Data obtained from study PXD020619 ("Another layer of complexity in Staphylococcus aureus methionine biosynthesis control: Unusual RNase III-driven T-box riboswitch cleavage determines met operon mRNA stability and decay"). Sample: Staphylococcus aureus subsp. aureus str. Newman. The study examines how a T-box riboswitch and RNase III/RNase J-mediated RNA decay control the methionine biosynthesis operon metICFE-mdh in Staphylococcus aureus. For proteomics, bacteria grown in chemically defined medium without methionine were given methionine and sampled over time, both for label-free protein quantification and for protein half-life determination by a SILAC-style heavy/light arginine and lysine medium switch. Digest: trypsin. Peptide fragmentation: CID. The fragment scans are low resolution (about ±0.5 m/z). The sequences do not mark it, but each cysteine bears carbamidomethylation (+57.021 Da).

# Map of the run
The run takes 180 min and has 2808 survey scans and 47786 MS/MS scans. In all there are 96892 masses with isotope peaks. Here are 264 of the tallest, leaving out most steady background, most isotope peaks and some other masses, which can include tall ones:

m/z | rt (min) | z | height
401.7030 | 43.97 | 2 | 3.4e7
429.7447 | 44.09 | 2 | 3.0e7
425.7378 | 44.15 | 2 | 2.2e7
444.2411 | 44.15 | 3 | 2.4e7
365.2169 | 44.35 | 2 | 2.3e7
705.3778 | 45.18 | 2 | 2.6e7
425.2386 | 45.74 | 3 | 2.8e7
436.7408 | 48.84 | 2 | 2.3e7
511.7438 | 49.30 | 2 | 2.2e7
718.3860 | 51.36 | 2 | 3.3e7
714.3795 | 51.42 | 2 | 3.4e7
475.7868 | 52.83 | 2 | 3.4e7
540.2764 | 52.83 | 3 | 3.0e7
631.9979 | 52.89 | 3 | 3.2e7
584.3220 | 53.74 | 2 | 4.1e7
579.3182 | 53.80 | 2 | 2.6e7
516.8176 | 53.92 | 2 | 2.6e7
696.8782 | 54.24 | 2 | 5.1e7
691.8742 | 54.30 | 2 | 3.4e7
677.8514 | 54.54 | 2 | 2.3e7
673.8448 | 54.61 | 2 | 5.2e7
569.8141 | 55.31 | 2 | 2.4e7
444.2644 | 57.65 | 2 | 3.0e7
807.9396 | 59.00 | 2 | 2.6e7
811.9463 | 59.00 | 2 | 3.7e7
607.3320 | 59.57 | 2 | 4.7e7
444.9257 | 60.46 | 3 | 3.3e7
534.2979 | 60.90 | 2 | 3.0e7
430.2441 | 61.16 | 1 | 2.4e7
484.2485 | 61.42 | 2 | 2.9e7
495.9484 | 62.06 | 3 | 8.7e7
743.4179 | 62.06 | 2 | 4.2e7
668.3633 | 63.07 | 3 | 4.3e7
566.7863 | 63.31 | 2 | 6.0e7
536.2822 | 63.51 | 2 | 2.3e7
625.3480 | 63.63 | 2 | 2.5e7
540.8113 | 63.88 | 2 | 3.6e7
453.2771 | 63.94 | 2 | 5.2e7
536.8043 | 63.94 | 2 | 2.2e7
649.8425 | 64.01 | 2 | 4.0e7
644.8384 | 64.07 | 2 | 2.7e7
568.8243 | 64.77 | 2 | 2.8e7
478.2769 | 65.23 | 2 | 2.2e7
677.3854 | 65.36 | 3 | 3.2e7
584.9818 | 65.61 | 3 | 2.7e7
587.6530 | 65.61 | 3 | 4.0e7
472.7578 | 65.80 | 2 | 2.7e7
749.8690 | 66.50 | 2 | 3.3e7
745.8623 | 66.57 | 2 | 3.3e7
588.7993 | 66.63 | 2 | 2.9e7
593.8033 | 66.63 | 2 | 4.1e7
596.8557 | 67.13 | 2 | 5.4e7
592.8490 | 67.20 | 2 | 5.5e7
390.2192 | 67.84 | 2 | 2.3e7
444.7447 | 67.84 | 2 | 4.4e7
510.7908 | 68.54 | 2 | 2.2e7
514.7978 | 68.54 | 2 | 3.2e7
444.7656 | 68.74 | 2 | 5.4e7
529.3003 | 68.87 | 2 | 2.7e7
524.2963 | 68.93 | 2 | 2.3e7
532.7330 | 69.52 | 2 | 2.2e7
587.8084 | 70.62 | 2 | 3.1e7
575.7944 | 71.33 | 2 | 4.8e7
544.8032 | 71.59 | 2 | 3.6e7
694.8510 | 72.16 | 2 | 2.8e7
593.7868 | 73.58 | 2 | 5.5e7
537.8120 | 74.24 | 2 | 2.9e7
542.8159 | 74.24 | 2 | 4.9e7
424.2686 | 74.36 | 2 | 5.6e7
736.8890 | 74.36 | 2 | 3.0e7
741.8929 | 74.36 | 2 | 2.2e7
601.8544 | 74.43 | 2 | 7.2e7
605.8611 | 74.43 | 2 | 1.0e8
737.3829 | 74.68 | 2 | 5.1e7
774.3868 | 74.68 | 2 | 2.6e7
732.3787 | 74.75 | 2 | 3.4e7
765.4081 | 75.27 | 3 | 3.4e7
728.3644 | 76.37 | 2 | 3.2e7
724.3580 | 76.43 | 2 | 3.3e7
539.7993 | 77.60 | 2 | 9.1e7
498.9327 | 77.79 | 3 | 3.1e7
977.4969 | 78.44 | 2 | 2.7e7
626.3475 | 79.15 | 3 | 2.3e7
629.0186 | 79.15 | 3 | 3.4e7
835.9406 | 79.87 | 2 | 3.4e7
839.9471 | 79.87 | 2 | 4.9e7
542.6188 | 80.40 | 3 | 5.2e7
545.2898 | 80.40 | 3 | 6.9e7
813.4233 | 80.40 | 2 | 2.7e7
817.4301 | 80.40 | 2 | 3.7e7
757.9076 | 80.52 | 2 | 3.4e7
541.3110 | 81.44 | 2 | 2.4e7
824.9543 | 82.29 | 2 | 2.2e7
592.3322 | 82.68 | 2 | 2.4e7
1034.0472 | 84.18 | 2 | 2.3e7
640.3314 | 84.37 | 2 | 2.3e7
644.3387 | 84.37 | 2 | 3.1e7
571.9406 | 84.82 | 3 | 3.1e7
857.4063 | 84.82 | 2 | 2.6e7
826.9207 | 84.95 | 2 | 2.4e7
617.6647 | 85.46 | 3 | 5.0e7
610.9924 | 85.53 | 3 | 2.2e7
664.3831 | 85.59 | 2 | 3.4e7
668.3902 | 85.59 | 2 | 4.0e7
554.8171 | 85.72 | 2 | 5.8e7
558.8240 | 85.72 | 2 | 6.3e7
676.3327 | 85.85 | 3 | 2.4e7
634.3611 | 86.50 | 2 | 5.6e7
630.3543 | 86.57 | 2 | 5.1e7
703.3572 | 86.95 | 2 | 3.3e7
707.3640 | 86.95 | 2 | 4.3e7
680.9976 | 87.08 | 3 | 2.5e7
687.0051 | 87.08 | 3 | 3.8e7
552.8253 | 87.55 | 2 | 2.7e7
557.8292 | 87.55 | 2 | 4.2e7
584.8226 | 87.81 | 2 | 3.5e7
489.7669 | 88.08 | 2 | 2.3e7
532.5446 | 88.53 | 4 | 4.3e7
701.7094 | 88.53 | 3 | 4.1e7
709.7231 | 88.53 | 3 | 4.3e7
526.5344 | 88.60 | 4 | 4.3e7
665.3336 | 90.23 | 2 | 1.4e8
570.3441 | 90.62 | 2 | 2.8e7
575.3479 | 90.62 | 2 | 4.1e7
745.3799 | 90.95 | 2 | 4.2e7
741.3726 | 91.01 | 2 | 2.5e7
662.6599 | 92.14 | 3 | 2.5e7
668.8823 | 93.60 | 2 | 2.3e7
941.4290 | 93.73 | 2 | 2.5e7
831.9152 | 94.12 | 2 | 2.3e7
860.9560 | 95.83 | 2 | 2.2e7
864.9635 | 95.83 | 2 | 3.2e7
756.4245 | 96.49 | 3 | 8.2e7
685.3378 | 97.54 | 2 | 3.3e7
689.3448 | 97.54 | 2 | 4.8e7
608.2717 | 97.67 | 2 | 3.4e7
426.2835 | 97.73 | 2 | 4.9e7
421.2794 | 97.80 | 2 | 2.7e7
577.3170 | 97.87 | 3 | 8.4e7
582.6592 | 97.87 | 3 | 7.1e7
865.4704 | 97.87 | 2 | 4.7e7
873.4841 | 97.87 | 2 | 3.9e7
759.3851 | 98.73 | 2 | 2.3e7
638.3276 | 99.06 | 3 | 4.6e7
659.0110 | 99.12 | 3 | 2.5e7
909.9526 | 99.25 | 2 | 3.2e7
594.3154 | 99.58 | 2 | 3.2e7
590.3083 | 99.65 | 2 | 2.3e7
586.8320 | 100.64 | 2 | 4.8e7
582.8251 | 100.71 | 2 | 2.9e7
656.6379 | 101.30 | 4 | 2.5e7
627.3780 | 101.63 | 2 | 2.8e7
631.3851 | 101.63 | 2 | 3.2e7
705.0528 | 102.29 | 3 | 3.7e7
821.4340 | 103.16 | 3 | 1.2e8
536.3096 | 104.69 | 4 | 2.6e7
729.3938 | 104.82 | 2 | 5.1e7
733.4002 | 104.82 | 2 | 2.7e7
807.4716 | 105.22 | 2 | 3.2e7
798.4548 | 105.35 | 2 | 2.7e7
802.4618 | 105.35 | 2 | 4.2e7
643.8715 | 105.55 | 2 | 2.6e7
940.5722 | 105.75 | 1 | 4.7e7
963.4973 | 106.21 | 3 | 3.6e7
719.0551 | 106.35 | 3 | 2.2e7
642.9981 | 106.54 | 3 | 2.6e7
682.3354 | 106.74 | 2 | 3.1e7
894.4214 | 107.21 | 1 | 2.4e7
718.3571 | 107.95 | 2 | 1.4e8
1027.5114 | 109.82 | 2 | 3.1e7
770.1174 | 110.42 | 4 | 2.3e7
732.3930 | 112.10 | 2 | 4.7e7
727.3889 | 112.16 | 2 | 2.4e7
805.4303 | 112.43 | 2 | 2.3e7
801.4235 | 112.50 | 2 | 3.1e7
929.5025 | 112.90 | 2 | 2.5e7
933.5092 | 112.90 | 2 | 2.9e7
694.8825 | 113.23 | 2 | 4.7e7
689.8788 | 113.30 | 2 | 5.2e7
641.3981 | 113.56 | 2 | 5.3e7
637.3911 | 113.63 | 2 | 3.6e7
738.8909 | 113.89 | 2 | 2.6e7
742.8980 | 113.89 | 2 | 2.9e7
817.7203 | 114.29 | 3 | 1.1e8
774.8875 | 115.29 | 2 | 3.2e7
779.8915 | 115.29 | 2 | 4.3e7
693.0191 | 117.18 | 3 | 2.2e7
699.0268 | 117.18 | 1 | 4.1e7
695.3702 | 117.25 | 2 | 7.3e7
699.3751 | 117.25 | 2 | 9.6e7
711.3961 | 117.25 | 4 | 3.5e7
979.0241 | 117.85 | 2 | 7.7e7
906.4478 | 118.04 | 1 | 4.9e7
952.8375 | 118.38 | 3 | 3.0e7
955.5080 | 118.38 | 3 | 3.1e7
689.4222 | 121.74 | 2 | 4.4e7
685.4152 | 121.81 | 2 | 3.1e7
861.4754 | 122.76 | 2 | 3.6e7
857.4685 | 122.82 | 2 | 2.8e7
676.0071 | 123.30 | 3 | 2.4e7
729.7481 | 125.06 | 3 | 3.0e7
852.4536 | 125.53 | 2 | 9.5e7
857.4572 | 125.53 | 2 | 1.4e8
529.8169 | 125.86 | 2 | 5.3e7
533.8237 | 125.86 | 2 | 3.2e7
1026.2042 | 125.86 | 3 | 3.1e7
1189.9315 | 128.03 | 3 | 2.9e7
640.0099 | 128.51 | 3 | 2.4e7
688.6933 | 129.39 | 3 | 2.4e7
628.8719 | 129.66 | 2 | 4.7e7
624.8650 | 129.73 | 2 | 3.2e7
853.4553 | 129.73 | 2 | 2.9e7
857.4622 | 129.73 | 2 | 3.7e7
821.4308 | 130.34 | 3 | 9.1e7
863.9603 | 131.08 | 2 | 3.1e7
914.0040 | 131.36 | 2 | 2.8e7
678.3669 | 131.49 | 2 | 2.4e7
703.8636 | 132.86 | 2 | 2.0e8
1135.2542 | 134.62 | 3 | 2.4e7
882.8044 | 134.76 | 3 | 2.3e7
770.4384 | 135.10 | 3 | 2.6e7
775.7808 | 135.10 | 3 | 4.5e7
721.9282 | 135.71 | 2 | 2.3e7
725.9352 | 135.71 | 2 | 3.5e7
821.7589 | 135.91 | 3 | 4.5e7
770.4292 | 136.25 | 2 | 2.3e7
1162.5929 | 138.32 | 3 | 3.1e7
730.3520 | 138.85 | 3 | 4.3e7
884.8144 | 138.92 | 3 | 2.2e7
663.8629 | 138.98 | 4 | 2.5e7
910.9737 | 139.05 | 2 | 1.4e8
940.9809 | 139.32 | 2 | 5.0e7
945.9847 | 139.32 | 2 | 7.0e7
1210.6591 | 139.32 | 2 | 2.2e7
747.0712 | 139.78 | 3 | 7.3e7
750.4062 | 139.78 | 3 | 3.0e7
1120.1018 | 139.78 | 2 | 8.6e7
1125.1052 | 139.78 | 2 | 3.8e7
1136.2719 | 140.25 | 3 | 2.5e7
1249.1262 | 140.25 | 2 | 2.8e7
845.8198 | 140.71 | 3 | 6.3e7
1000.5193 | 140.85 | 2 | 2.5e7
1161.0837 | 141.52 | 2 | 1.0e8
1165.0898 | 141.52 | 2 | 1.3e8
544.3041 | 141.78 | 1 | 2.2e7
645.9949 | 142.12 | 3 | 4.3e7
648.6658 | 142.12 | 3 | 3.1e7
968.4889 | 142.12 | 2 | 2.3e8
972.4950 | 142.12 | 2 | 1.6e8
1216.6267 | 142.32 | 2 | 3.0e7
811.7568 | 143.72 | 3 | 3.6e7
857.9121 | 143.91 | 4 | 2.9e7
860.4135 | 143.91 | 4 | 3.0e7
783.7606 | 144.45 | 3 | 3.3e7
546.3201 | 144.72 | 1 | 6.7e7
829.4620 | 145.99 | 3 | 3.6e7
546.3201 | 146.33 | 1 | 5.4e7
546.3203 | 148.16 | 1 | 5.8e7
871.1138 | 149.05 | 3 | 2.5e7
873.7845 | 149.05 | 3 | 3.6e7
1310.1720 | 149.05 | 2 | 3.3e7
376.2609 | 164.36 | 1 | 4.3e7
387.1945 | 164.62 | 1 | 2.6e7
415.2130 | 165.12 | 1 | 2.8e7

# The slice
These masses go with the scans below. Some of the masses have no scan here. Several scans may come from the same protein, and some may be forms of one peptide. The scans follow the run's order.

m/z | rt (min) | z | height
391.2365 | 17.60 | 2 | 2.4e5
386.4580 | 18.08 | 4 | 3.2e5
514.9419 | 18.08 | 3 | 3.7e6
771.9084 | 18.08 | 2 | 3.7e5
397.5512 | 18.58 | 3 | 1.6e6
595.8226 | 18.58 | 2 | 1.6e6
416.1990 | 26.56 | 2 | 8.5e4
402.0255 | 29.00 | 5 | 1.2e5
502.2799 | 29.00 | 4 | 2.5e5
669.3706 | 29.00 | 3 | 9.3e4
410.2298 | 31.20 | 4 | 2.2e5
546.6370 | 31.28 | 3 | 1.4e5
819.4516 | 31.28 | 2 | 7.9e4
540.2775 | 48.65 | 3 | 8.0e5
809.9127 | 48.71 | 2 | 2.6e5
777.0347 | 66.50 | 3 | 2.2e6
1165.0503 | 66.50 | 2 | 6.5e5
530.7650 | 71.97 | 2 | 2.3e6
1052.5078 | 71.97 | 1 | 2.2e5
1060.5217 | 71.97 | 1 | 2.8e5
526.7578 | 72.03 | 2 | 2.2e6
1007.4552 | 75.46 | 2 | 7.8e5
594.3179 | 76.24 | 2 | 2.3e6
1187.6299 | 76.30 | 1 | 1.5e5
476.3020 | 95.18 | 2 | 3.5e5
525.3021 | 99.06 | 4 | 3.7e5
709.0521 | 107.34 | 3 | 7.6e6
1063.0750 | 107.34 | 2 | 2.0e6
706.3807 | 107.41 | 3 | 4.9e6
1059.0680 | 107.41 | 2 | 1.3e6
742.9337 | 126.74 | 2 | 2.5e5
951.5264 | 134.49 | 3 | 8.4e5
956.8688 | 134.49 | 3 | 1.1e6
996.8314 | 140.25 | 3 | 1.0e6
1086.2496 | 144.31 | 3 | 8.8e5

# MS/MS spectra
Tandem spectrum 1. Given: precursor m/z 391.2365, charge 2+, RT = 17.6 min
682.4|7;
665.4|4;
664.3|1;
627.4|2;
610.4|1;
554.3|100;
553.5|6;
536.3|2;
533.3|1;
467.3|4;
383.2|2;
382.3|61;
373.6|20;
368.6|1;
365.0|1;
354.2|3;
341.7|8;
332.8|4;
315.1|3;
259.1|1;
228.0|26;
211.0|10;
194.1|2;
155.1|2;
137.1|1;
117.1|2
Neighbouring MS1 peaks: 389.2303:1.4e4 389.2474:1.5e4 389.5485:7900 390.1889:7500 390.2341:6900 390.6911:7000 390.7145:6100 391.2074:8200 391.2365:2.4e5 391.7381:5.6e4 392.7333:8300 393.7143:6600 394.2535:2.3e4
Marked peaks:
y1	155.1
y3	354.2
y4	467.3
y5	554.3
y6	682.4
y6²⁺	341.7
b2	228.0
b3	315.1
y6-NH3	665.4
y6-H2O²⁺	332.8
b2-NH3	211.0
precursor-H2O²⁺	382.3
Assignment: VQSLAQK[Label:13C(6)15N(2)] - firm
From: Phosphate acetyltransferase (pta, P65862)

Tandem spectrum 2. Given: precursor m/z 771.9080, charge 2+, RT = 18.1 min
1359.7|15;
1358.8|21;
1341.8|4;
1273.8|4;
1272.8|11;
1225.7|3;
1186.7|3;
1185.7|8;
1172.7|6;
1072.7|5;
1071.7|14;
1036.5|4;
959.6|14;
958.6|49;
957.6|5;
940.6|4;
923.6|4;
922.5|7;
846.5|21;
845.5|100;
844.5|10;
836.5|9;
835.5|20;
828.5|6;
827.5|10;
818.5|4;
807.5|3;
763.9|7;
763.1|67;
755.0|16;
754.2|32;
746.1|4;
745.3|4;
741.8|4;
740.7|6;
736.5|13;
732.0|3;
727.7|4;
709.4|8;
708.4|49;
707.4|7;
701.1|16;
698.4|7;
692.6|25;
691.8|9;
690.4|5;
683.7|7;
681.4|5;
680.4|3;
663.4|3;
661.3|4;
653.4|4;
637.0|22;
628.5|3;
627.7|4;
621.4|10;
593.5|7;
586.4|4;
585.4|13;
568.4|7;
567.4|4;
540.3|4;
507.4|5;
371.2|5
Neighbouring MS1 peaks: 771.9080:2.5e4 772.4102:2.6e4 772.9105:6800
Marked peaks:
y3	371.2
y4	507.4
y5	621.4
y6	708.4
y7	845.5
y8	958.6
y9	1071.7
y10	1185.7
y10²⁺	593.5
y11	1272.8
y11²⁺	637.0
y12²⁺	701.1
y13²⁺	736.5
b6	585.4
b7	698.4
b8	835.5
b9	922.5
b10	1036.5
b11	1172.7
b13	1358.8
y6-H2O	690.4
y7-H2O	827.5
y8-H2O	940.6
b6-H2O	567.4
b6-NH3	568.4
b7-H2O	680.4
b7-NH3	681.4
b8-NH3	818.5
b12-H2O	1225.7
b13-NH3	1341.8
a8	807.5
precursor-H2O²⁺	763.1
b6 isotope	586.4
y6 isotope	709.4
b8 isotope	836.5
y7 isotope	846.5
b9 isotope	923.6
y8 isotope	959.6
y9 isotope	1072.7
y10 isotope	1186.7
y11 isotope	1273.8
b13 isotope	1359.7
Assignment: AAQSNLIHSNK[Label:13C(6)15N(2)]ADR[Label:13C(6)15N(4)] - firm
From: Small ribosomal subunit protein bS20 (rpsT, A6QHC8)

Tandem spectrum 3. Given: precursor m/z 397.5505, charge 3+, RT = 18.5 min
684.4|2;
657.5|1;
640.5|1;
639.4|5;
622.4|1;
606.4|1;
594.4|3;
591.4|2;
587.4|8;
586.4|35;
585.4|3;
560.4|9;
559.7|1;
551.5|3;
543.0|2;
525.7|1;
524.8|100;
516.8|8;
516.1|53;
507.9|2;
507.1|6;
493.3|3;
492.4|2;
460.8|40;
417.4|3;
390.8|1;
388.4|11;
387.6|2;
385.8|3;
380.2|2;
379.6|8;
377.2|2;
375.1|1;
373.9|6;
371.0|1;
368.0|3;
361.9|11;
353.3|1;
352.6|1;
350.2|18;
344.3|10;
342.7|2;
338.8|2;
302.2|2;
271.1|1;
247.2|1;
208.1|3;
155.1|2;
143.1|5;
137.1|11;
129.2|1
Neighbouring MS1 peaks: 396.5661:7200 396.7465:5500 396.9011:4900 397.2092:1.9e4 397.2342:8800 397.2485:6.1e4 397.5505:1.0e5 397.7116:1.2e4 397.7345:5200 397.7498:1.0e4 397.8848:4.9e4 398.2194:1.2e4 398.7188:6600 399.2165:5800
Compared with scan 2, this peptide measures about 352.17 Da lighter. Shared peaks include scan 2's b6. Moved by the same mass, divided by the ion's charge: that scan's y7 to 493.3 (y4 here), y10²⁺ to 417.4 (y7²⁺ here), y11²⁺ to 460.8 (y8²⁺ here), y12²⁺ to 524.8 (y9²⁺ here), y13²⁺ to 560.4 (y10²⁺ here).
Marked peaks:
y4	493.3
y7²⁺	417.4
y8²⁺	460.8
y9²⁺	524.8
y10²⁺	560.4
b2	143.1
b6	585.4
y1-H2O	137.1
y9-H2O²⁺	516.1
y10-H2O²⁺	551.5
Assignment: AAQSNLIHSNK[Label:13C(6)15N(2)] - firm
From: Small ribosomal subunit protein bS20 (rpsT, A6QHC8)

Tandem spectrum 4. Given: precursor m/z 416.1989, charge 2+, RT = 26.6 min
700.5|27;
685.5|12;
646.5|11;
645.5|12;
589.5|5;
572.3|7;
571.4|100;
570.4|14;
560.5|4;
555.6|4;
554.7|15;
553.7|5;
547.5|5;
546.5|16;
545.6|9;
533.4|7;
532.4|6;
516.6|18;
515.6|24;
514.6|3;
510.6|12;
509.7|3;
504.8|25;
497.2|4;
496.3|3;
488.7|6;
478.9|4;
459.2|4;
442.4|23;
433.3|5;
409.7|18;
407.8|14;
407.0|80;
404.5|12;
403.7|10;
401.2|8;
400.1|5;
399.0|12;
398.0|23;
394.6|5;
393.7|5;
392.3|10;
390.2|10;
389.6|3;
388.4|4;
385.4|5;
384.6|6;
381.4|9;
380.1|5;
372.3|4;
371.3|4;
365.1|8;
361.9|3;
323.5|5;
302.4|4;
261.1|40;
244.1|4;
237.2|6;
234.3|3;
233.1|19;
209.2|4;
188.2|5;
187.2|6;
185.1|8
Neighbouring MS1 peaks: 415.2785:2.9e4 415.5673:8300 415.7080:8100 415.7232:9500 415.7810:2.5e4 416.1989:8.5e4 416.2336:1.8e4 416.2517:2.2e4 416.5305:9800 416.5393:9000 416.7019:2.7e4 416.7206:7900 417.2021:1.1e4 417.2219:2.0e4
Marked peaks:
y3	385.4
y4	442.4
y5	571.4
y6	700.5
b2	261.1
b3	390.2
a2	233.1
precursor-H2O²⁺	407.0
y5 isotope	572.3
Assignment: MEEGSLR[Label:13C(6)15N(4)] - firm
From: Aspartyl/glutamyl-tRNA(Asn/Gln) amidotransferase subunit B (gatB, A6QIC7)

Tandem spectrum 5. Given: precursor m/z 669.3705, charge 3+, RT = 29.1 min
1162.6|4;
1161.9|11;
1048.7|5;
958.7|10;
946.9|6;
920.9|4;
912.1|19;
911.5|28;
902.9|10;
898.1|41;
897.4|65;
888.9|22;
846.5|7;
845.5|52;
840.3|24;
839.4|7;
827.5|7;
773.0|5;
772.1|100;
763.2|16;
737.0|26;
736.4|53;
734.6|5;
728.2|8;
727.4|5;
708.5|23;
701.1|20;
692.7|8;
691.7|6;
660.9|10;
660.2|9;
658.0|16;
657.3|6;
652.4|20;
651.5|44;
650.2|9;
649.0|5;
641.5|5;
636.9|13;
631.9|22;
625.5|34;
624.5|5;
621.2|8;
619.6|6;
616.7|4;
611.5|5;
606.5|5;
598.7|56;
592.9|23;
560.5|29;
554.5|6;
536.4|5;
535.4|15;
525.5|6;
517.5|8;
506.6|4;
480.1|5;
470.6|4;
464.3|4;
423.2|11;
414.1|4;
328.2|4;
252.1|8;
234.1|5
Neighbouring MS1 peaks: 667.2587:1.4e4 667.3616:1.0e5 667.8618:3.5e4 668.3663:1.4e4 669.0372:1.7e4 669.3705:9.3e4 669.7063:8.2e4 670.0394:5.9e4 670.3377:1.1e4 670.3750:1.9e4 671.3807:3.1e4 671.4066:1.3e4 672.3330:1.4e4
Compared with scan 2, the neutral mass is about 463.29 Da heavier. Recurring here: scan 2's y5, y6, y7, y8, y11²⁺, y12²⁺ and y13²⁺. Moved by the same mass: that scan's b6 to 1048.7 (b10 here), b7 to 1161.9 (b11 here).
Marked peaks:
y5	621.2
y6	708.5
y7	845.5
y8	958.7
y8²⁺	480.1
y11²⁺	636.9
y12²⁺	701.1
y13²⁺	736.4
y14²⁺	772.1
y15²⁺	840.3
y15³⁺	560.5
y16²⁺	897.4
y16³⁺	598.7
y17³⁺	631.9
b3	328.2
b4	464.3
b5	535.4
b6	606.5
b7	734.6
b10	1048.7
b11	1161.9
b12²⁺	650.2
b17²⁺	911.5
y7-H2O	827.5
y14-H2O²⁺	763.2
b5-H2O	517.5
y7 isotope	846.5
Assignment: LVDK[Label:13C(6)15N(2)]AAQSNLIHSNK[Label:13C(6)15N(2)]ADR[Label:13C(6)15N(4)] - firm
From: Small ribosomal subunit protein bS20 (rpsT, A6QHC8)

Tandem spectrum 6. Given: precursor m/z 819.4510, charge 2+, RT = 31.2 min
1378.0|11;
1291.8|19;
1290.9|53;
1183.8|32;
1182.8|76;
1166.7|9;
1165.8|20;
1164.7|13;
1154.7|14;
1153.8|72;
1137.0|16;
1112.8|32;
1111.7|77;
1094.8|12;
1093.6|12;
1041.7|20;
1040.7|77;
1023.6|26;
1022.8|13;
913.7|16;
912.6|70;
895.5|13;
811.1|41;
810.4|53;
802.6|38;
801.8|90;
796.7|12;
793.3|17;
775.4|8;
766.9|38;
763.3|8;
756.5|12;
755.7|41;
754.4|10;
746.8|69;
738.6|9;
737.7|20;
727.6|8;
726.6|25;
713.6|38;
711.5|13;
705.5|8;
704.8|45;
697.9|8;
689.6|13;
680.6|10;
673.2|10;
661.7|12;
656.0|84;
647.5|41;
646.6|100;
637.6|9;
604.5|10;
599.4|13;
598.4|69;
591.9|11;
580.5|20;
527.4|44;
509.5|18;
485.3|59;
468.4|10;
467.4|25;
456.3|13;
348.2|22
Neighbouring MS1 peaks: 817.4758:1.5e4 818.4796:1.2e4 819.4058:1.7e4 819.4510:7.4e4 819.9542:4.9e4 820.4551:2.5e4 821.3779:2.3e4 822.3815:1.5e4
Marked peaks:
y3	348.2
y4	485.3
y5	598.4
y6	711.5
y8	912.6
y9	1040.7
y10	1111.7
y11	1182.8
y11²⁺	591.9
y12²⁺	656.0
y13²⁺	713.6
b4	456.3
b5	527.4
b7	726.6
b11	1153.8
b12	1290.9
b13²⁺	689.6
y4-H2O	467.4
y8-NH3	895.5
y11-H2O	1164.7
b5-H2O	509.5
b6-H2O	580.5
b10-NH3 or y9-NH3	1023.6
precursor-H2O²⁺	810.4
y5 isotope	599.4
b7 isotope	727.6
y8 isotope	913.7
y9 isotope	1041.7
y10 isotope	1112.8
b11 isotope	1154.7
y11 isotope	1183.8
b12 isotope	1291.8
Assignment: LVDKAAQSNLIHSNK - firm
From: Small ribosomal subunit protein bS20 (rpsT, A6QHC8)

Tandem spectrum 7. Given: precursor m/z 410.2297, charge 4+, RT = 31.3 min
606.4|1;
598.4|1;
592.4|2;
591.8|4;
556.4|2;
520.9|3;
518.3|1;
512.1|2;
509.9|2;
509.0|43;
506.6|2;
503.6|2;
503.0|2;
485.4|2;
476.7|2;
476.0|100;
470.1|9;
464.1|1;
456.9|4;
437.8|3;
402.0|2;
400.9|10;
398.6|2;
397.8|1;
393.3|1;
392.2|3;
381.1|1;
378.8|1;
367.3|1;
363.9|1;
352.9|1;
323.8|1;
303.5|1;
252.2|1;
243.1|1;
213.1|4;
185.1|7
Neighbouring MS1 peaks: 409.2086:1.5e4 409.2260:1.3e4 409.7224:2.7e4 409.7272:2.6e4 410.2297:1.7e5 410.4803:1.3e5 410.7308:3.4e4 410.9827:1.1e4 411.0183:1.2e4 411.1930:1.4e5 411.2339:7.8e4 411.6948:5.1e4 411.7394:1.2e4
Against scan 5, this peptide measures about 368.20 Da lighter. Moved by the same mass, divided by the ion's charge: scan 5's y15³⁺ to 437.8 (y12³⁺ here), y16³⁺ to 476.0 (y13³⁺ here), y17³⁺ to 509.0 (y14³⁺ here).
Marked peaks:
y4	485.4
y8²⁺	456.9
y11²⁺	591.8
y12³⁺	437.8
y13³⁺	476.0
y14³⁺	509.0
b2	213.1
y13-H2O³⁺	470.1
a2	185.1
Assignment: LVDKAAQSNLIHSNK - firm
From: Small ribosomal subunit protein bS20 (rpsT, A6QHC8)

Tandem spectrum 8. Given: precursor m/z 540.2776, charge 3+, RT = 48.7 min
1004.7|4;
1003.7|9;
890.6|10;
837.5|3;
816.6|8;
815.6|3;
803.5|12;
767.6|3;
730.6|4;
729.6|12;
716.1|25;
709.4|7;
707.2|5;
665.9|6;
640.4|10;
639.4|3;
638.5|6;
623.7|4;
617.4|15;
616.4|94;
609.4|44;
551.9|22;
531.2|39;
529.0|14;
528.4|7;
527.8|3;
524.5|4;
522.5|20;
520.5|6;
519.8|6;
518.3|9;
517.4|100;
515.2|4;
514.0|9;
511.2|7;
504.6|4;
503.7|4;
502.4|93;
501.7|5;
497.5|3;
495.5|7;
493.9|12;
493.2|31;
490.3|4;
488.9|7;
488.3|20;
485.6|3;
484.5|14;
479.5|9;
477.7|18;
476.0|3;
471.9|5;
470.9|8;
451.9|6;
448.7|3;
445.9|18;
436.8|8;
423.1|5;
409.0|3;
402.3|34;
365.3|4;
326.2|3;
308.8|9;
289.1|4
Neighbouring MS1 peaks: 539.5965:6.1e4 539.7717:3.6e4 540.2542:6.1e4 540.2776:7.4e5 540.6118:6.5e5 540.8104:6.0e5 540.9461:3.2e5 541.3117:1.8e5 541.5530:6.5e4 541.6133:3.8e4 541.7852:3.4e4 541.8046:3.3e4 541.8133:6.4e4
Marked peaks:
y3	402.3
y4	517.4
y5	616.4
y5²⁺	308.8
y6	729.6
y6²⁺	365.3
y7	816.6
y7²⁺	409.0
y8²⁺	490.3
y12²⁺	716.1
y12³⁺	477.7
b3	326.2
b6	640.4
b7	803.5
b8	890.6
b8²⁺	445.9
b9	1003.7
b9²⁺	502.4
b10²⁺	551.9
b11²⁺	609.4
b12²⁺	665.9
b8-H2O²⁺	436.8
y4 isotope	518.3
y5 isotope	617.4
y6 isotope	730.6
b9 isotope	1004.7
Assignment: STHKGEYSLVDLNR - firm
From: Aspartyl/glutamyl-tRNA(Asn/Gln) amidotransferase subunit B (gatB, A6QIC7)

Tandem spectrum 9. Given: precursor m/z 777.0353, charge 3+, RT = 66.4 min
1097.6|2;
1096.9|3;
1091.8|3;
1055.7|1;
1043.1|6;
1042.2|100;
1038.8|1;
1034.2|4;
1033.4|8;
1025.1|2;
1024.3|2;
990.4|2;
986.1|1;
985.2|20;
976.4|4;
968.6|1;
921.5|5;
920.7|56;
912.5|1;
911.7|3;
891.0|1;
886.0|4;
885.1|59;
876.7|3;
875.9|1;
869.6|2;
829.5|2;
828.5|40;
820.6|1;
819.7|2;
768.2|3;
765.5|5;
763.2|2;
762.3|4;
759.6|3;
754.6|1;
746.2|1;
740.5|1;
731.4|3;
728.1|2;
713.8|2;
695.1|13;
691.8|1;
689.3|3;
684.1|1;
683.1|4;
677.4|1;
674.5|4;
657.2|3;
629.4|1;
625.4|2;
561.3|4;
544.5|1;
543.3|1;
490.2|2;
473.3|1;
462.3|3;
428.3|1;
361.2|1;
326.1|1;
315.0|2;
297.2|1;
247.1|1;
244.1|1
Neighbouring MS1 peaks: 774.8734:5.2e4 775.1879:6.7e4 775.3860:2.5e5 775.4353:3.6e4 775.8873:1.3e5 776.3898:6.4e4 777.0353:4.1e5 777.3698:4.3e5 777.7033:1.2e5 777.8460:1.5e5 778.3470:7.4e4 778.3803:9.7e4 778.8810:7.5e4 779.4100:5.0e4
Marked peaks:
y4	462.3
y5	625.4
y12²⁺	713.8
y14²⁺	828.5
y15²⁺	885.1
y16²⁺	920.7
y17²⁺	985.2
y18²⁺	1042.2
y18³⁺	695.1
y19²⁺	1091.8
b4	490.2
b5	561.3
b6	674.5
Assignment: FVNEALDNNEQSVEDYK[Label:13C(6)15N(2)]NGK[Label:13C(6)15N(2)] - firm
From: Aspartyl/glutamyl-tRNA(Asn/Gln) amidotransferase subunit B (gatB, A6QIC7)

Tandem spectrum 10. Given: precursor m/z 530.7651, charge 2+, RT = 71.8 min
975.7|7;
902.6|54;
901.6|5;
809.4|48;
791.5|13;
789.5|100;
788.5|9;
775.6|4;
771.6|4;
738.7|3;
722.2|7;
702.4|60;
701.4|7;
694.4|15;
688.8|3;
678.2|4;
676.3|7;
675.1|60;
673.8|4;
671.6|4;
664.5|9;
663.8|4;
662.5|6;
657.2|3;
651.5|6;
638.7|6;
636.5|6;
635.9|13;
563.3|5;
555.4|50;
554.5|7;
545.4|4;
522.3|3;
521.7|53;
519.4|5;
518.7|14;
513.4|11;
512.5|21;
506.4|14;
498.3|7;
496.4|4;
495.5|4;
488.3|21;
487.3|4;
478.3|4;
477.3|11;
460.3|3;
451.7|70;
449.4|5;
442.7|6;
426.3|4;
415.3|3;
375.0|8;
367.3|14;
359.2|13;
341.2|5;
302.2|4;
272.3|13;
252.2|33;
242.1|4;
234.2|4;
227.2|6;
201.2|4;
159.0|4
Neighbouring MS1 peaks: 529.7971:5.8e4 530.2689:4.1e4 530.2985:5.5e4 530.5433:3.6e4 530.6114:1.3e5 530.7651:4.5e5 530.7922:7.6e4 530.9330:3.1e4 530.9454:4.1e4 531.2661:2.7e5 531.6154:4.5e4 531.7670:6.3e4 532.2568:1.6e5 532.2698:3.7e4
Marked peaks:
y2	252.2
y3	367.3
y4	498.3
y5	555.4
y6	702.4
y7	789.5
y8	902.6
y8²⁺	451.7
b3	272.3
b4	359.2
b5	506.4
b6	563.3
b7	694.4
b8	809.4
y2-H2O	234.2
b4-H2O	341.2
b5-H2O	488.3
b6-H2O	545.4
b8-H2O	791.5
precursor-H2O²⁺	521.7
Assignment: SALSFGMDPK[Label:13C(6)15N(2)] - firm
From: Phosphate acetyltransferase (pta, P65862)

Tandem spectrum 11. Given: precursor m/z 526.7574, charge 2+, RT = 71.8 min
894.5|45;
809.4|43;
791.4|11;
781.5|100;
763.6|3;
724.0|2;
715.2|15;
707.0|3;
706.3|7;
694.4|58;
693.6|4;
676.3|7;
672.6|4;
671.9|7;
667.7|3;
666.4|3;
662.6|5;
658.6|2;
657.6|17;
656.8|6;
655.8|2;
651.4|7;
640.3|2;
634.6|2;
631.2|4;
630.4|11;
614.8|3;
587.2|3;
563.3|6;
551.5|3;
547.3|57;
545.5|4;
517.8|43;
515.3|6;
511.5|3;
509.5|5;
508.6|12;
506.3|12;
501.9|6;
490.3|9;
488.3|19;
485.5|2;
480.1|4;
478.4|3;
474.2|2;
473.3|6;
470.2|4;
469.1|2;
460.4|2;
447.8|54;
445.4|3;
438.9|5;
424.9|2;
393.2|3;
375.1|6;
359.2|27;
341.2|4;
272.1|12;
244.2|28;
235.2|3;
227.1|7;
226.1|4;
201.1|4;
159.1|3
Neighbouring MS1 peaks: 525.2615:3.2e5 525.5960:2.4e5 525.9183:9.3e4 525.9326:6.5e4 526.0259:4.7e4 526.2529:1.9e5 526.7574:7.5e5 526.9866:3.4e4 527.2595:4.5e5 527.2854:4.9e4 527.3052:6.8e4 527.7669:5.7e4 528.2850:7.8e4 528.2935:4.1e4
Relative to scan 10, this peptide measures about 8.02 Da lighter. Recurring here: that scan's b3, b5, b6 and b8. Shifted by that mass: scan 10's y4 to 490.3, y5 to 547.3, y6 to 694.4, y7 to 781.5, y8 to 894.5.
Marked peaks:
y4	490.3
y5	547.3
y6	694.4
y7	781.5
y8	894.5
y8²⁺	447.8
b2	159.1
b3	272.1
b5	506.3
b6	563.3
b8	809.4
y4-NH3	473.3
b5-H2O	488.3
b8-H2O	791.4
a7	666.4
y2 or a3	244.2
y3 or b4	359.2
precursor-H2O²⁺	517.8
y4-NH3 isotope	474.2
Assignment: SALSFGMDPK - firm
From: Phosphate acetyltransferase (pta, P65862)

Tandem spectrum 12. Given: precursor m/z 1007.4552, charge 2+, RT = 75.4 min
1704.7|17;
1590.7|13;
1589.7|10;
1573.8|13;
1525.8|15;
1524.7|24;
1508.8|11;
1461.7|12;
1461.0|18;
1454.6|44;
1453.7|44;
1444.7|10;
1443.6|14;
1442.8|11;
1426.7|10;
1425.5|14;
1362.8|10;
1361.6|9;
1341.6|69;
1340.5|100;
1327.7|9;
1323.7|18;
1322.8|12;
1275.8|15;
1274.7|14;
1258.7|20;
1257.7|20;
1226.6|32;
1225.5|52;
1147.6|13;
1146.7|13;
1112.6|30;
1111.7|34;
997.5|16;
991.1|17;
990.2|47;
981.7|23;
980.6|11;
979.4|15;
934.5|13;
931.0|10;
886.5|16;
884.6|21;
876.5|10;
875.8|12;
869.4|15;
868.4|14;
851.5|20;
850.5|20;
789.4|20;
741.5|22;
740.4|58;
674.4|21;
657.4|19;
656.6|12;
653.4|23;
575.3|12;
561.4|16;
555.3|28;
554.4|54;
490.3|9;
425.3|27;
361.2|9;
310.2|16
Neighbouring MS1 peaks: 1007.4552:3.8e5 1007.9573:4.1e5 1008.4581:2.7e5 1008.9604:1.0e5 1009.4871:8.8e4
Compared with scan 9, this peptide measures about 315.19 Da lighter. Shared peaks include that scan's b4, b5 and b6. Moved by the same mass, divided by the ion's charge: that scan's y5 to 310.2 (y2 here), y18²⁺ to 884.6 (y15²⁺ here).
Marked peaks:
y2	310.2
y3	425.3
y4	554.4
y5	653.4
y6	740.4
y7	868.4
y8	997.5
y9	1111.7
y10	1225.5
y11	1340.5
y12	1453.7
y13	1524.7
y15²⁺	884.6
b3	361.2
b4	490.3
b5	561.4
b6	674.4
b7	789.4
b10	1146.7
b11	1274.7
b12	1361.6
b14	1589.7
b15	1704.7
y7-H2O	850.5
y7-NH3	851.5
b6-NH3	657.4
b8-NH3	886.5
b11-NH3	1257.7
b13-NH3	1443.6
y6 isotope	741.5
y9 isotope	1112.6
y10 isotope	1226.6
y11 isotope	1341.6
b13-NH3 isotope	1444.7
y12 isotope	1454.6
y13 isotope	1525.8
Assignment: FVNEALDNNEQSVEDYK - firm
From: Aspartyl/glutamyl-tRNA(Asn/Gln) amidotransferase subunit B (gatB, A6QIC7)

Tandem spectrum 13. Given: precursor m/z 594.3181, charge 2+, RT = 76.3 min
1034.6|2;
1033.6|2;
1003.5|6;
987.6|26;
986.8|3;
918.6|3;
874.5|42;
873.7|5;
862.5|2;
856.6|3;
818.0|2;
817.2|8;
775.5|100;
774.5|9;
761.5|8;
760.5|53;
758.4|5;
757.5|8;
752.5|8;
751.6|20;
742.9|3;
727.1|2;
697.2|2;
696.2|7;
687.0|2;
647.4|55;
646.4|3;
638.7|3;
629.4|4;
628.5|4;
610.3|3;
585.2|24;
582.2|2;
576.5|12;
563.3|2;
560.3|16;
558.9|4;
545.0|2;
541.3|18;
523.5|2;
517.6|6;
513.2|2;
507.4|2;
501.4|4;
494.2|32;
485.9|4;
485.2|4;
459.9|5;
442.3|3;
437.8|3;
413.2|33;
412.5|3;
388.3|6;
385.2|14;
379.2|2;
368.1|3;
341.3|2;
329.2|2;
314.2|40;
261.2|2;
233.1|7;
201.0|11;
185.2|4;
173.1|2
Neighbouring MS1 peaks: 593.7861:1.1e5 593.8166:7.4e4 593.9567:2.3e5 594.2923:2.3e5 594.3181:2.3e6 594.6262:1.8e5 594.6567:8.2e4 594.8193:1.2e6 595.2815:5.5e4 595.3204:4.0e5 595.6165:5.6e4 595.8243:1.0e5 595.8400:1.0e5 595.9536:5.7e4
Marked peaks:
y1	185.2
y4	560.3
y5	647.4
y6	775.5
y7	874.5
y7²⁺	437.8
y8	987.6
y8²⁺	494.2
y9²⁺	558.9
b2	201.0
b5	541.3
b9	1003.5
b6-H2O	610.3
a2	173.1
a4	385.2
y2 or b3	314.2
y3 or b4	413.2
b7-H2O or y6-H2O	757.5
precursor-H2O²⁺	585.2
Assignment: AELVQSFVER[Label:13C(6)15N(4)] - firm
From: Phosphate acetyltransferase (pta, P65862)

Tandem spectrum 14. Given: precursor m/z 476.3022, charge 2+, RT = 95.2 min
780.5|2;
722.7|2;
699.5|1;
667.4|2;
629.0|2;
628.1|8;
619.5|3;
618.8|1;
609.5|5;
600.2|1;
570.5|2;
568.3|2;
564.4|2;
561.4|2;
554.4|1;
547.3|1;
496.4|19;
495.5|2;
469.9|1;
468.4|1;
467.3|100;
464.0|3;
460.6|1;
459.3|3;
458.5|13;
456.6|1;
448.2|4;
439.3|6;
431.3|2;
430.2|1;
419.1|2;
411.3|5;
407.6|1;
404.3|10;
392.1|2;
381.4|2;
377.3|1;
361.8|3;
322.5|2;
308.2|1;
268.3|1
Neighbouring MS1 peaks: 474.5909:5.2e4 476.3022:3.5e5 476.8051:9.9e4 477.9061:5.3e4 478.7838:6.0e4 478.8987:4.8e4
Marked peaks:
y3	381.4
y4	496.4
y5	609.5
y6	722.7
b4-NH3	439.3
b6-NH3	667.4
b7-NH3	780.5
precursor-H2O²⁺	467.3
Assignment: QTLIDIIK[Label:13C(6)15N(2)] - firm
From: Monooxygenase family protein (NWMN_2206, A0A0H3KID8)

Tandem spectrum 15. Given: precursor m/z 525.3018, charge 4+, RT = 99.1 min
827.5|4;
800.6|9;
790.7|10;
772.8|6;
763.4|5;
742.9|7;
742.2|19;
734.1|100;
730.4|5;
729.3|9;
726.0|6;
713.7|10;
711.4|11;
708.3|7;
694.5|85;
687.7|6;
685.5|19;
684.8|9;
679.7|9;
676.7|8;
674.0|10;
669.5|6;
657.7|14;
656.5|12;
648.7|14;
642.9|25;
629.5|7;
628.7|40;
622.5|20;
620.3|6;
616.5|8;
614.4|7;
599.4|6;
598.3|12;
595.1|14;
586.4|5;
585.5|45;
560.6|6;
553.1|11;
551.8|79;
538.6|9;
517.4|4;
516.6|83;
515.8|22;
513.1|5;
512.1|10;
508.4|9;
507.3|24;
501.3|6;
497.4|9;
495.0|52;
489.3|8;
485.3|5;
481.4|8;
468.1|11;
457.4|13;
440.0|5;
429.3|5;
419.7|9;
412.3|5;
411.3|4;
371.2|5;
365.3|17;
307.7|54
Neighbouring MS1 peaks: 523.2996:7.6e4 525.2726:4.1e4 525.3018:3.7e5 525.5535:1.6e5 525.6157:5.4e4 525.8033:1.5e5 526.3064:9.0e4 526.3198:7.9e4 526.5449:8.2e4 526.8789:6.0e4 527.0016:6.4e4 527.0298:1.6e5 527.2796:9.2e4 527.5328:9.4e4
Marked peaks:
y3	365.3
y4	501.3
y5	614.4
y5²⁺	307.7
y9²⁺	560.6
y12²⁺	742.2
y12³⁺	495.0
y15³⁺	585.5
y17³⁺	657.7
b6	616.5
b13²⁺	742.9
b5-H2O	485.3
b6-H2O	598.3
b9-H2O²⁺	481.4
b13-H2O²⁺	734.1
y16³⁺ or y10²⁺	628.7
b12²⁺ or y11²⁺	685.5
y6-H2O or b7-H2O	711.4
b7 or y6	729.3
b6-H2O isotope	599.4
Assignment: QSETGILLHNIYDLK[Label:13C(6)15N(2)]PLK[Label:13C(6)15N(2)] - tentative / QSETGIILHNIYDLK[Label:13C(6)15N(2)]PLK[Label:13C(6)15N(2)] - tentative
The sequence fits with Ile and with Leu.
From: Monooxygenase family protein (NWMN_2206, A0A0H3KID8)

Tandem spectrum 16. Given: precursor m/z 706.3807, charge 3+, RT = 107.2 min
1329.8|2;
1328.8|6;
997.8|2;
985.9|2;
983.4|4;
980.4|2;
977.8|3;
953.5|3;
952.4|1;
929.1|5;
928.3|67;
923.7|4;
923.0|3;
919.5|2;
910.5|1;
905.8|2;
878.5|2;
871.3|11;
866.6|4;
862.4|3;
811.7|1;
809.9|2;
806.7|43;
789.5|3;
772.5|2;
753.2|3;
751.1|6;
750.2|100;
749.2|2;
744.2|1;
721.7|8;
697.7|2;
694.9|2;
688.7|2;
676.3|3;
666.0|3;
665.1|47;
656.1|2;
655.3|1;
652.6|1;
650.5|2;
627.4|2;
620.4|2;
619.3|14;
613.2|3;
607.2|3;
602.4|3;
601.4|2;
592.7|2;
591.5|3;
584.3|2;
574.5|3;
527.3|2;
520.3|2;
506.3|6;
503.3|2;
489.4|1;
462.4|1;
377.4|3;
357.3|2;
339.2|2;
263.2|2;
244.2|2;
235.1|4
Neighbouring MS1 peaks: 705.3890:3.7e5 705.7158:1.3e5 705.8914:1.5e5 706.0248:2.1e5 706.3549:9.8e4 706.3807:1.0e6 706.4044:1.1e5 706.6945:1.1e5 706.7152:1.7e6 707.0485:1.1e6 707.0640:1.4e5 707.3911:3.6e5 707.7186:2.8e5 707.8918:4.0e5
Marked peaks:
y12	1328.8
y12²⁺	665.1
y13²⁺	721.7
y14²⁺	750.2
y15²⁺	806.7
y16²⁺	871.3
y17²⁺	928.3
b2	263.2
b3	377.4
b4	506.3
b6	676.3
b7	789.5
y12-H2O²⁺	656.1
b5-NH3	602.4
a2	235.1
b5 or y17³⁺	619.3
y12 isotope	1329.8
Assignment: YVNELGLPAYDAHVLTLTK - firm
From: Aspartyl/glutamyl-tRNA(Asn/Gln) amidotransferase subunit B (gatB, A6QIC7)

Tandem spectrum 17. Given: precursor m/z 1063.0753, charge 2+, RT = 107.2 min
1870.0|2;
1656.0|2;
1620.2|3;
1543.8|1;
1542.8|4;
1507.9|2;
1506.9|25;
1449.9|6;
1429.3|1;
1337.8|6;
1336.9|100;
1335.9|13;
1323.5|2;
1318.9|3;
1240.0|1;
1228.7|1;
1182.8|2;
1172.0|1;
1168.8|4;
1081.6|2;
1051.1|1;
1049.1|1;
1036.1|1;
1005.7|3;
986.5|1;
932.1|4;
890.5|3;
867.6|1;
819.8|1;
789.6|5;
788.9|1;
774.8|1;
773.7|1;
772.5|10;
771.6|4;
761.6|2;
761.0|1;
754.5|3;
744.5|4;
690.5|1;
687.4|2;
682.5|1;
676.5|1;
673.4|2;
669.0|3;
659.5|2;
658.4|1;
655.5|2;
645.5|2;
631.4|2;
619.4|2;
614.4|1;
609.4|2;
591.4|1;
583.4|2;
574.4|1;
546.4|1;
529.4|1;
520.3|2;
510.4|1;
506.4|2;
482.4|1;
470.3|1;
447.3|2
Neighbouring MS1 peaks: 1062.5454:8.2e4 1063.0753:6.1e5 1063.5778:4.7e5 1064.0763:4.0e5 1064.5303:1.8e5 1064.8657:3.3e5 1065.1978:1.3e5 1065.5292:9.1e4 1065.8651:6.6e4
Against scan 16, the neutral mass is about 8.02 Da heavier. Recurring here: scan 16's b7. Shifted by that mass, divided by the ion's charge: that scan's y12 to 1336.9, y12²⁺ to 669.0, y17²⁺ to 932.1.
Marked peaks:
y5	583.4
y9	1005.7
y10	1168.8
y12	1336.9
y12²⁺	669.0
y13	1449.9
y14	1506.9
y15	1620.2
y17²⁺	932.1
b7	789.6
b14	1542.8
b15	1656.0
b17	1870.0
y12-H2O	1318.9
b6-NH3	659.5
b7-H2O	771.6
b7-NH3	772.5
y12 isotope	1337.8
y14 isotope	1507.9
b14 isotope	1543.8
Assignment: YVNELGLPAYDAHVLTLTK[Label:13C(6)15N(2)] - firm
From: Aspartyl/glutamyl-tRNA(Asn/Gln) amidotransferase subunit B (gatB, A6QIC7)

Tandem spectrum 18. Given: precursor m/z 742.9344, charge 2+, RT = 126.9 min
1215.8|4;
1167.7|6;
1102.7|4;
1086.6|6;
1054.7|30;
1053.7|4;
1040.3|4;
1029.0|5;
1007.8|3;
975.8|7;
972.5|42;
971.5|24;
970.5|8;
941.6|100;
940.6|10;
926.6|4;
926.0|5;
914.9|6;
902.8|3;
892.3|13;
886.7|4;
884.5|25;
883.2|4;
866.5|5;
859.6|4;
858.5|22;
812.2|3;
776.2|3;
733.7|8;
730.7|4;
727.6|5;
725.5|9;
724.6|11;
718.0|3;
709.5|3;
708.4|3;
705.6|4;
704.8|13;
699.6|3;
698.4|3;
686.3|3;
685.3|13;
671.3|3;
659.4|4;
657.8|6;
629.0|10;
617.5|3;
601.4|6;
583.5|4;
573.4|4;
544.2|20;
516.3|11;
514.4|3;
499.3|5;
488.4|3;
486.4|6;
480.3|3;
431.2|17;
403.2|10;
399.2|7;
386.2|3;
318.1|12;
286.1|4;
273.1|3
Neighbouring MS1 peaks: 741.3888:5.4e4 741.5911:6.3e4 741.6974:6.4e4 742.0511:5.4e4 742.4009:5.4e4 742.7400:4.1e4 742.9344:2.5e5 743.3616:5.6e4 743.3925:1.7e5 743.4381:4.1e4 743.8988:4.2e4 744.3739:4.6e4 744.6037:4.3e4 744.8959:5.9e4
Marked peaks:
y5	659.4
y7	884.5
y8	941.6
y9	1054.7
y10	1167.7
b3	318.1
b4	431.2
b5	544.2
b6	601.4
b7	698.4
b10	1102.7
b11	1215.8
y7-H2O	866.5
b6-H2O	583.5
b9-H2O	971.5
b9-NH3	972.5
a4	403.2
a5	516.3
a6	573.4
Assignment: IGFLLGPQYLIDK[Label:13C(6)15N(2)] - firm
From: Aminotransferase (NWMN_0919, A0A0H3K7A7)

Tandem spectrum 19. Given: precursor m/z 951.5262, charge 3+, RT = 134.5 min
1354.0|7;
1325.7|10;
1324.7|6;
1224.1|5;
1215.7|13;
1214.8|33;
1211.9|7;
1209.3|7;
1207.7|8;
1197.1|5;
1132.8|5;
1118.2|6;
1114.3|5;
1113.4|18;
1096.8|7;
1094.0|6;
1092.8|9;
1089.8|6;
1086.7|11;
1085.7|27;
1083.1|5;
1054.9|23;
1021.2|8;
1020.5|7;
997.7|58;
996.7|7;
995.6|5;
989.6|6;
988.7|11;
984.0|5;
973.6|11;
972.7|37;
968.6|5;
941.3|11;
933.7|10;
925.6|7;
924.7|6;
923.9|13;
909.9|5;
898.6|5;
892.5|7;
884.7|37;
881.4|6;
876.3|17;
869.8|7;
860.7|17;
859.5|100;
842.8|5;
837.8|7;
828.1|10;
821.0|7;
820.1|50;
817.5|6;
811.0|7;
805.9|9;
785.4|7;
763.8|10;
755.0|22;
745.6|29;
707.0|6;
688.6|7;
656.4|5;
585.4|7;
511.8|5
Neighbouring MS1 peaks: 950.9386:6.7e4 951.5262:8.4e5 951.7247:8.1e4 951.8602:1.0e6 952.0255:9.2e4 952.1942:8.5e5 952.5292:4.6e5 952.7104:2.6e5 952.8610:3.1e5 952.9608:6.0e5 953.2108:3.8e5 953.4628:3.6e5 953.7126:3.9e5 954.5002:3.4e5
Marked peaks:
y7	745.6
y8	859.5
y9	972.7
y10	1085.7
y11	1214.8
b10	1096.8
b11	1211.9
b12	1324.7
b14²⁺	763.8
b15²⁺	820.1
b16²⁺	884.7
b17²⁺	941.3
b18²⁺	997.7
b19²⁺	1054.9
b25²⁺	1354.0
b18-H2O²⁺	988.7
y8 isotope	860.7
y9 isotope	973.6
y10 isotope	1086.7
y11 isotope	1215.7
Assignment: VQSLAQKLDLDISNIELINPATSELK - firm
From: Phosphate acetyltransferase (pta, P65862)

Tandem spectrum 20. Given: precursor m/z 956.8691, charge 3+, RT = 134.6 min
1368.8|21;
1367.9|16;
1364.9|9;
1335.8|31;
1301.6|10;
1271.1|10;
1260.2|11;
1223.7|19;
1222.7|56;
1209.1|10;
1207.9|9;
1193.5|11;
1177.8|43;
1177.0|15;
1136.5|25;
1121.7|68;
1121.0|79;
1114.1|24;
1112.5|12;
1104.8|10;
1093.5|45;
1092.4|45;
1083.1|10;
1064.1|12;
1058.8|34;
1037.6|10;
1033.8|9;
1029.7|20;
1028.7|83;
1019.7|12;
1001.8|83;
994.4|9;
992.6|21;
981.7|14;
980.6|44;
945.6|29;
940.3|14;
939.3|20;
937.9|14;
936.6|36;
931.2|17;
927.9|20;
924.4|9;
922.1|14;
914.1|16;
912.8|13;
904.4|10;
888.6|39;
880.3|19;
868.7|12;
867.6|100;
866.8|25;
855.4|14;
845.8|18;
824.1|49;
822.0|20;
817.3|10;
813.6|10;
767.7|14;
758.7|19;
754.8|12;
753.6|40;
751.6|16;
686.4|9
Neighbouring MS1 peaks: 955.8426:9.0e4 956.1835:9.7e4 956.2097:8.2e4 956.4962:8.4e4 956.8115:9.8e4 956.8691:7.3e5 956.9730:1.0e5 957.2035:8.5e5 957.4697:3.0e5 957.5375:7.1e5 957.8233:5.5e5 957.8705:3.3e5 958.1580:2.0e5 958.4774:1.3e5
Marked peaks:
y7	753.6
y8	867.6
y9	980.6
y11	1222.7
y12	1335.8
y20²⁺	1121.7
b14²⁺	767.7
b15²⁺	824.1
b16²⁺	888.6
b18²⁺	1001.8
b19²⁺	1058.8
b22²⁺	1193.5
y8 isotope	868.7
y9 isotope	981.7
y11 isotope	1223.7
Assignment: VQSLAQK[Label:13C(6)15N(2)]LDLDISNIELINPATSELK[Label:13C(6)15N(2)] - good
From: Phosphate acetyltransferase (pta, P65862)

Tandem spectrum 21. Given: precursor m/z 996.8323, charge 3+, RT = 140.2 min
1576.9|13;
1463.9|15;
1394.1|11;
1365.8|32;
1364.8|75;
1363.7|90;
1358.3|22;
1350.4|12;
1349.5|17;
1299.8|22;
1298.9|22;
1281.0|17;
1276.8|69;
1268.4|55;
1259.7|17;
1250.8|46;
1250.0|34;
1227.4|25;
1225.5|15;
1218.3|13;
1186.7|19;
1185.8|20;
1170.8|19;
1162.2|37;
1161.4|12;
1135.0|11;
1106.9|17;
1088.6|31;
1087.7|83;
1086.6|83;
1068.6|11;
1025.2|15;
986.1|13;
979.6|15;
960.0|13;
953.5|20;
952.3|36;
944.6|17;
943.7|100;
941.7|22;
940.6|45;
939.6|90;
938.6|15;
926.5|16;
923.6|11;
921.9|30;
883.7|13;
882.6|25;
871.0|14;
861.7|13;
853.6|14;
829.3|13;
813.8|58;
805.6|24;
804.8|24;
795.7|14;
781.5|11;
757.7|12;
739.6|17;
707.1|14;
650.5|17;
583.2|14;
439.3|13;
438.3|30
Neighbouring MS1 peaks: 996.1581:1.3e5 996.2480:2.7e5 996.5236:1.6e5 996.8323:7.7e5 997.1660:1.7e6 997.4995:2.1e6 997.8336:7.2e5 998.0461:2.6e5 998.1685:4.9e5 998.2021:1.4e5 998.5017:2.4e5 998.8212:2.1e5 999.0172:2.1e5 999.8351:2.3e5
Marked peaks:
y4	438.3
y6	650.5
y7	781.5
y8	882.6
y9	939.6
y10	1086.6
y12	1363.7
y14	1576.9
y19²⁺	1087.7
b11	1185.8
b12	1298.9
b13²⁺	707.1
b15²⁺	813.8
b17²⁺	952.3
b9-NH3	926.5
b16-H2O²⁺	861.7
y8 isotope	883.7
y9 isotope	940.6
b12 isotope	1299.8
y12 isotope	1364.8
Assignment: GKATEEQAQELLNNVNYFGTMLVYAGK - firm
From: Phosphate acetyltransferase (pta, P65862)

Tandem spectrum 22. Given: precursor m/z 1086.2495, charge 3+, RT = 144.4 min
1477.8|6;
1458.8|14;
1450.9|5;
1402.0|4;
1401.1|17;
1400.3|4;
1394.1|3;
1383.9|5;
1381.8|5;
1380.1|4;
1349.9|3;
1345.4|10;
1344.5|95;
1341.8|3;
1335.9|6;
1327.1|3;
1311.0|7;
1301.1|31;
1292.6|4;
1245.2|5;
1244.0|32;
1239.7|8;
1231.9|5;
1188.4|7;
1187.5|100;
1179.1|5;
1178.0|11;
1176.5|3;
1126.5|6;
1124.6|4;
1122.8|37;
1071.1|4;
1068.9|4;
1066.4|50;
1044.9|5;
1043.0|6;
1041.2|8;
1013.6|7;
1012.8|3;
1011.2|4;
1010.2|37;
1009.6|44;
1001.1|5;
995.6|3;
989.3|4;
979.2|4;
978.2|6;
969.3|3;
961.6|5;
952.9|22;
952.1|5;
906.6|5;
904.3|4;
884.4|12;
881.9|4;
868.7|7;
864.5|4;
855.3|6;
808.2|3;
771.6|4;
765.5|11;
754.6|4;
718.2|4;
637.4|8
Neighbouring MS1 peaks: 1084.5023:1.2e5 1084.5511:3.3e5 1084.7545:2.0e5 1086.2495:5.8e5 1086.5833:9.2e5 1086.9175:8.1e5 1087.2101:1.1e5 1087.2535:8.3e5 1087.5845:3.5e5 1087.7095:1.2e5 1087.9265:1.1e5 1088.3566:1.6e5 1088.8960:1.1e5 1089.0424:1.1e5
Marked peaks:
y5	637.4
y6	765.5
y7	864.5
y15²⁺	868.7
y16²⁺	904.3
y17²⁺	952.9
y18²⁺	1009.6
y19²⁺	1066.4
y20²⁺	1122.8
y21²⁺	1187.5
y22²⁺	1244.0
y23²⁺	1301.1
y24²⁺	1344.5
y25²⁺	1401.1
y26²⁺	1458.8
b7	771.6
b8	884.4
b9	1013.6
b11	1239.7
b13	1450.9
b24²⁺	1311.0
b9-H2O	995.6
y21-H2O²⁺ or y10	1178.0
Assignment: LDLDISNIELINPATSELKAELVQSFVER - good
From: Phosphate acetyltransferase (pta, P65862)

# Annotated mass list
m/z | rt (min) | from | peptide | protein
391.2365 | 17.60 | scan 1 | VQSLAQK[Label:13C(6)15N(2)] | pta
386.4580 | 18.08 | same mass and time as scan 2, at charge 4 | AAQSNLIHSNK[Label:13C(6)15N(2)]ADR[Label:13C(6)15N(4)] | rpsT
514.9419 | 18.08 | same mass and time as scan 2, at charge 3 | AAQSNLIHSNK[Label:13C(6)15N(2)]ADR[Label:13C(6)15N(4)] | rpsT
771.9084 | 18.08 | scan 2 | AAQSNLIHSNK[Label:13C(6)15N(2)]ADR[Label:13C(6)15N(4)] | rpsT
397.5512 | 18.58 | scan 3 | AAQSNLIHSNK[Label:13C(6)15N(2)] | rpsT
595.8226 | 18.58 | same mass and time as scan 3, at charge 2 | AAQSNLIHSNK[Label:13C(6)15N(2)] | rpsT
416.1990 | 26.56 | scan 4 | MEEGSLR[Label:13C(6)15N(4)] | gatB
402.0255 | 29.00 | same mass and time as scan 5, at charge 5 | LVDK[Label:13C(6)15N(2)]AAQSNLIHSNK[Label:13C(6)15N(2)]ADR[Label:13C(6)15N(4)] | rpsT
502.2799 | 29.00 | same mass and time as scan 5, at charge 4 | LVDK[Label:13C(6)15N(2)]AAQSNLIHSNK[Label:13C(6)15N(2)]ADR[Label:13C(6)15N(4)] | rpsT
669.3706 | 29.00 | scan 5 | LVDK[Label:13C(6)15N(2)]AAQSNLIHSNK[Label:13C(6)15N(2)]ADR[Label:13C(6)15N(4)] | rpsT
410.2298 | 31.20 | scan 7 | LVDKAAQSNLIHSNK | rpsT
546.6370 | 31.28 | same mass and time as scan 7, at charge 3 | LVDKAAQSNLIHSNK | rpsT
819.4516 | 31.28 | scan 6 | LVDKAAQSNLIHSNK | rpsT
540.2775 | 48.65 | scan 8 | STHKGEYSLVDLNR | gatB
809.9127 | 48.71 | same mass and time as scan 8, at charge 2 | STHKGEYSLVDLNR | gatB
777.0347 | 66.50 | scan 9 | FVNEALDNNEQSVEDYK[Label:13C(6)15N(2)]NGK[Label:13C(6)15N(2)] | gatB
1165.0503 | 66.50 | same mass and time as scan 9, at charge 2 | FVNEALDNNEQSVEDYK[Label:13C(6)15N(2)]NGK[Label:13C(6)15N(2)] | gatB
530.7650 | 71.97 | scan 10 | SALSFGMDPK[Label:13C(6)15N(2)] | pta
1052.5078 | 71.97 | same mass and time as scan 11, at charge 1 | SALSFGMDPK | pta
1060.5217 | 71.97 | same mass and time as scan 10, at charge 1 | SALSFGMDPK[Label:13C(6)15N(2)] | pta
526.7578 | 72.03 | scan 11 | SALSFGMDPK | pta
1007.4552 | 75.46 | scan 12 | FVNEALDNNEQSVEDYK | gatB
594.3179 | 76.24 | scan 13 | AELVQSFVER[Label:13C(6)15N(4)] | pta
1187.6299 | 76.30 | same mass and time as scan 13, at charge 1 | AELVQSFVER[Label:13C(6)15N(4)] | pta
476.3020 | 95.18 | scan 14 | QTLIDIIK[Label:13C(6)15N(2)] | Monooxygenase family protein (A0A0H3KID8)
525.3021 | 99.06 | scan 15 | QSETGILLHNIYDLK[Label:13C(6)15N(2)]PLK[Label:13C(6)15N(2)] (I or L uncertain) | Monooxygenase family protein (A0A0H3KID8)
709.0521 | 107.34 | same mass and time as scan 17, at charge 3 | YVNELGLPAYDAHVLTLTK[Label:13C(6)15N(2)] | gatB
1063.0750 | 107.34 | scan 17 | YVNELGLPAYDAHVLTLTK[Label:13C(6)15N(2)] | gatB
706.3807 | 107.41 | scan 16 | YVNELGLPAYDAHVLTLTK | gatB
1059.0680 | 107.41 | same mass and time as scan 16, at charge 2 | YVNELGLPAYDAHVLTLTK | gatB
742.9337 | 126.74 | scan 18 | IGFLLGPQYLIDK[Label:13C(6)15N(2)] | Aminotransferase (A0A0H3K7A7)
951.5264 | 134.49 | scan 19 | VQSLAQKLDLDISNIELINPATSELK | pta
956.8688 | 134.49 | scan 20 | VQSLAQK[Label:13C(6)15N(2)]LDLDISNIELINPATSELK[Label:13C(6)15N(2)] | pta
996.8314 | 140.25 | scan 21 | GKATEEQAQELLNNVNYFGTMLVYAGK | pta
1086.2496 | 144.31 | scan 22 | LDLDISNIELINPATSELKAELVQSFVER | pta

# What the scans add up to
- Scans 1, 10, 11, 13, 19, 20, 21 and 22: 6 peptides of Phosphate acetyltransferase (pta, P65862). These scans cover residues 53-88, 91-117 and 188-197 of its 328 residues.
- Scans 2, 3, 5, 6 and 7: 4 peptides of Small ribosomal subunit protein bS20 (rpsT, A6QHC8). These scans cover residues 56-73 of its 83 residues.
- Scans 4, 8, 9, 12, 16 and 17: 5 peptides of Aspartyl/glutamyl-tRNA(Asn/Gln) amidotransferase subunit B (gatB, A6QIC7). These scans cover residues 130-143, 184-190, 303-321 and 421-440 of its 475 residues.
- Scans 14 and 15: 2 peptides of Monooxygenase family protein (NWMN_2206, A0A0H3KID8). These scans cover residues 98-105 and 248-265 of its 374 residues.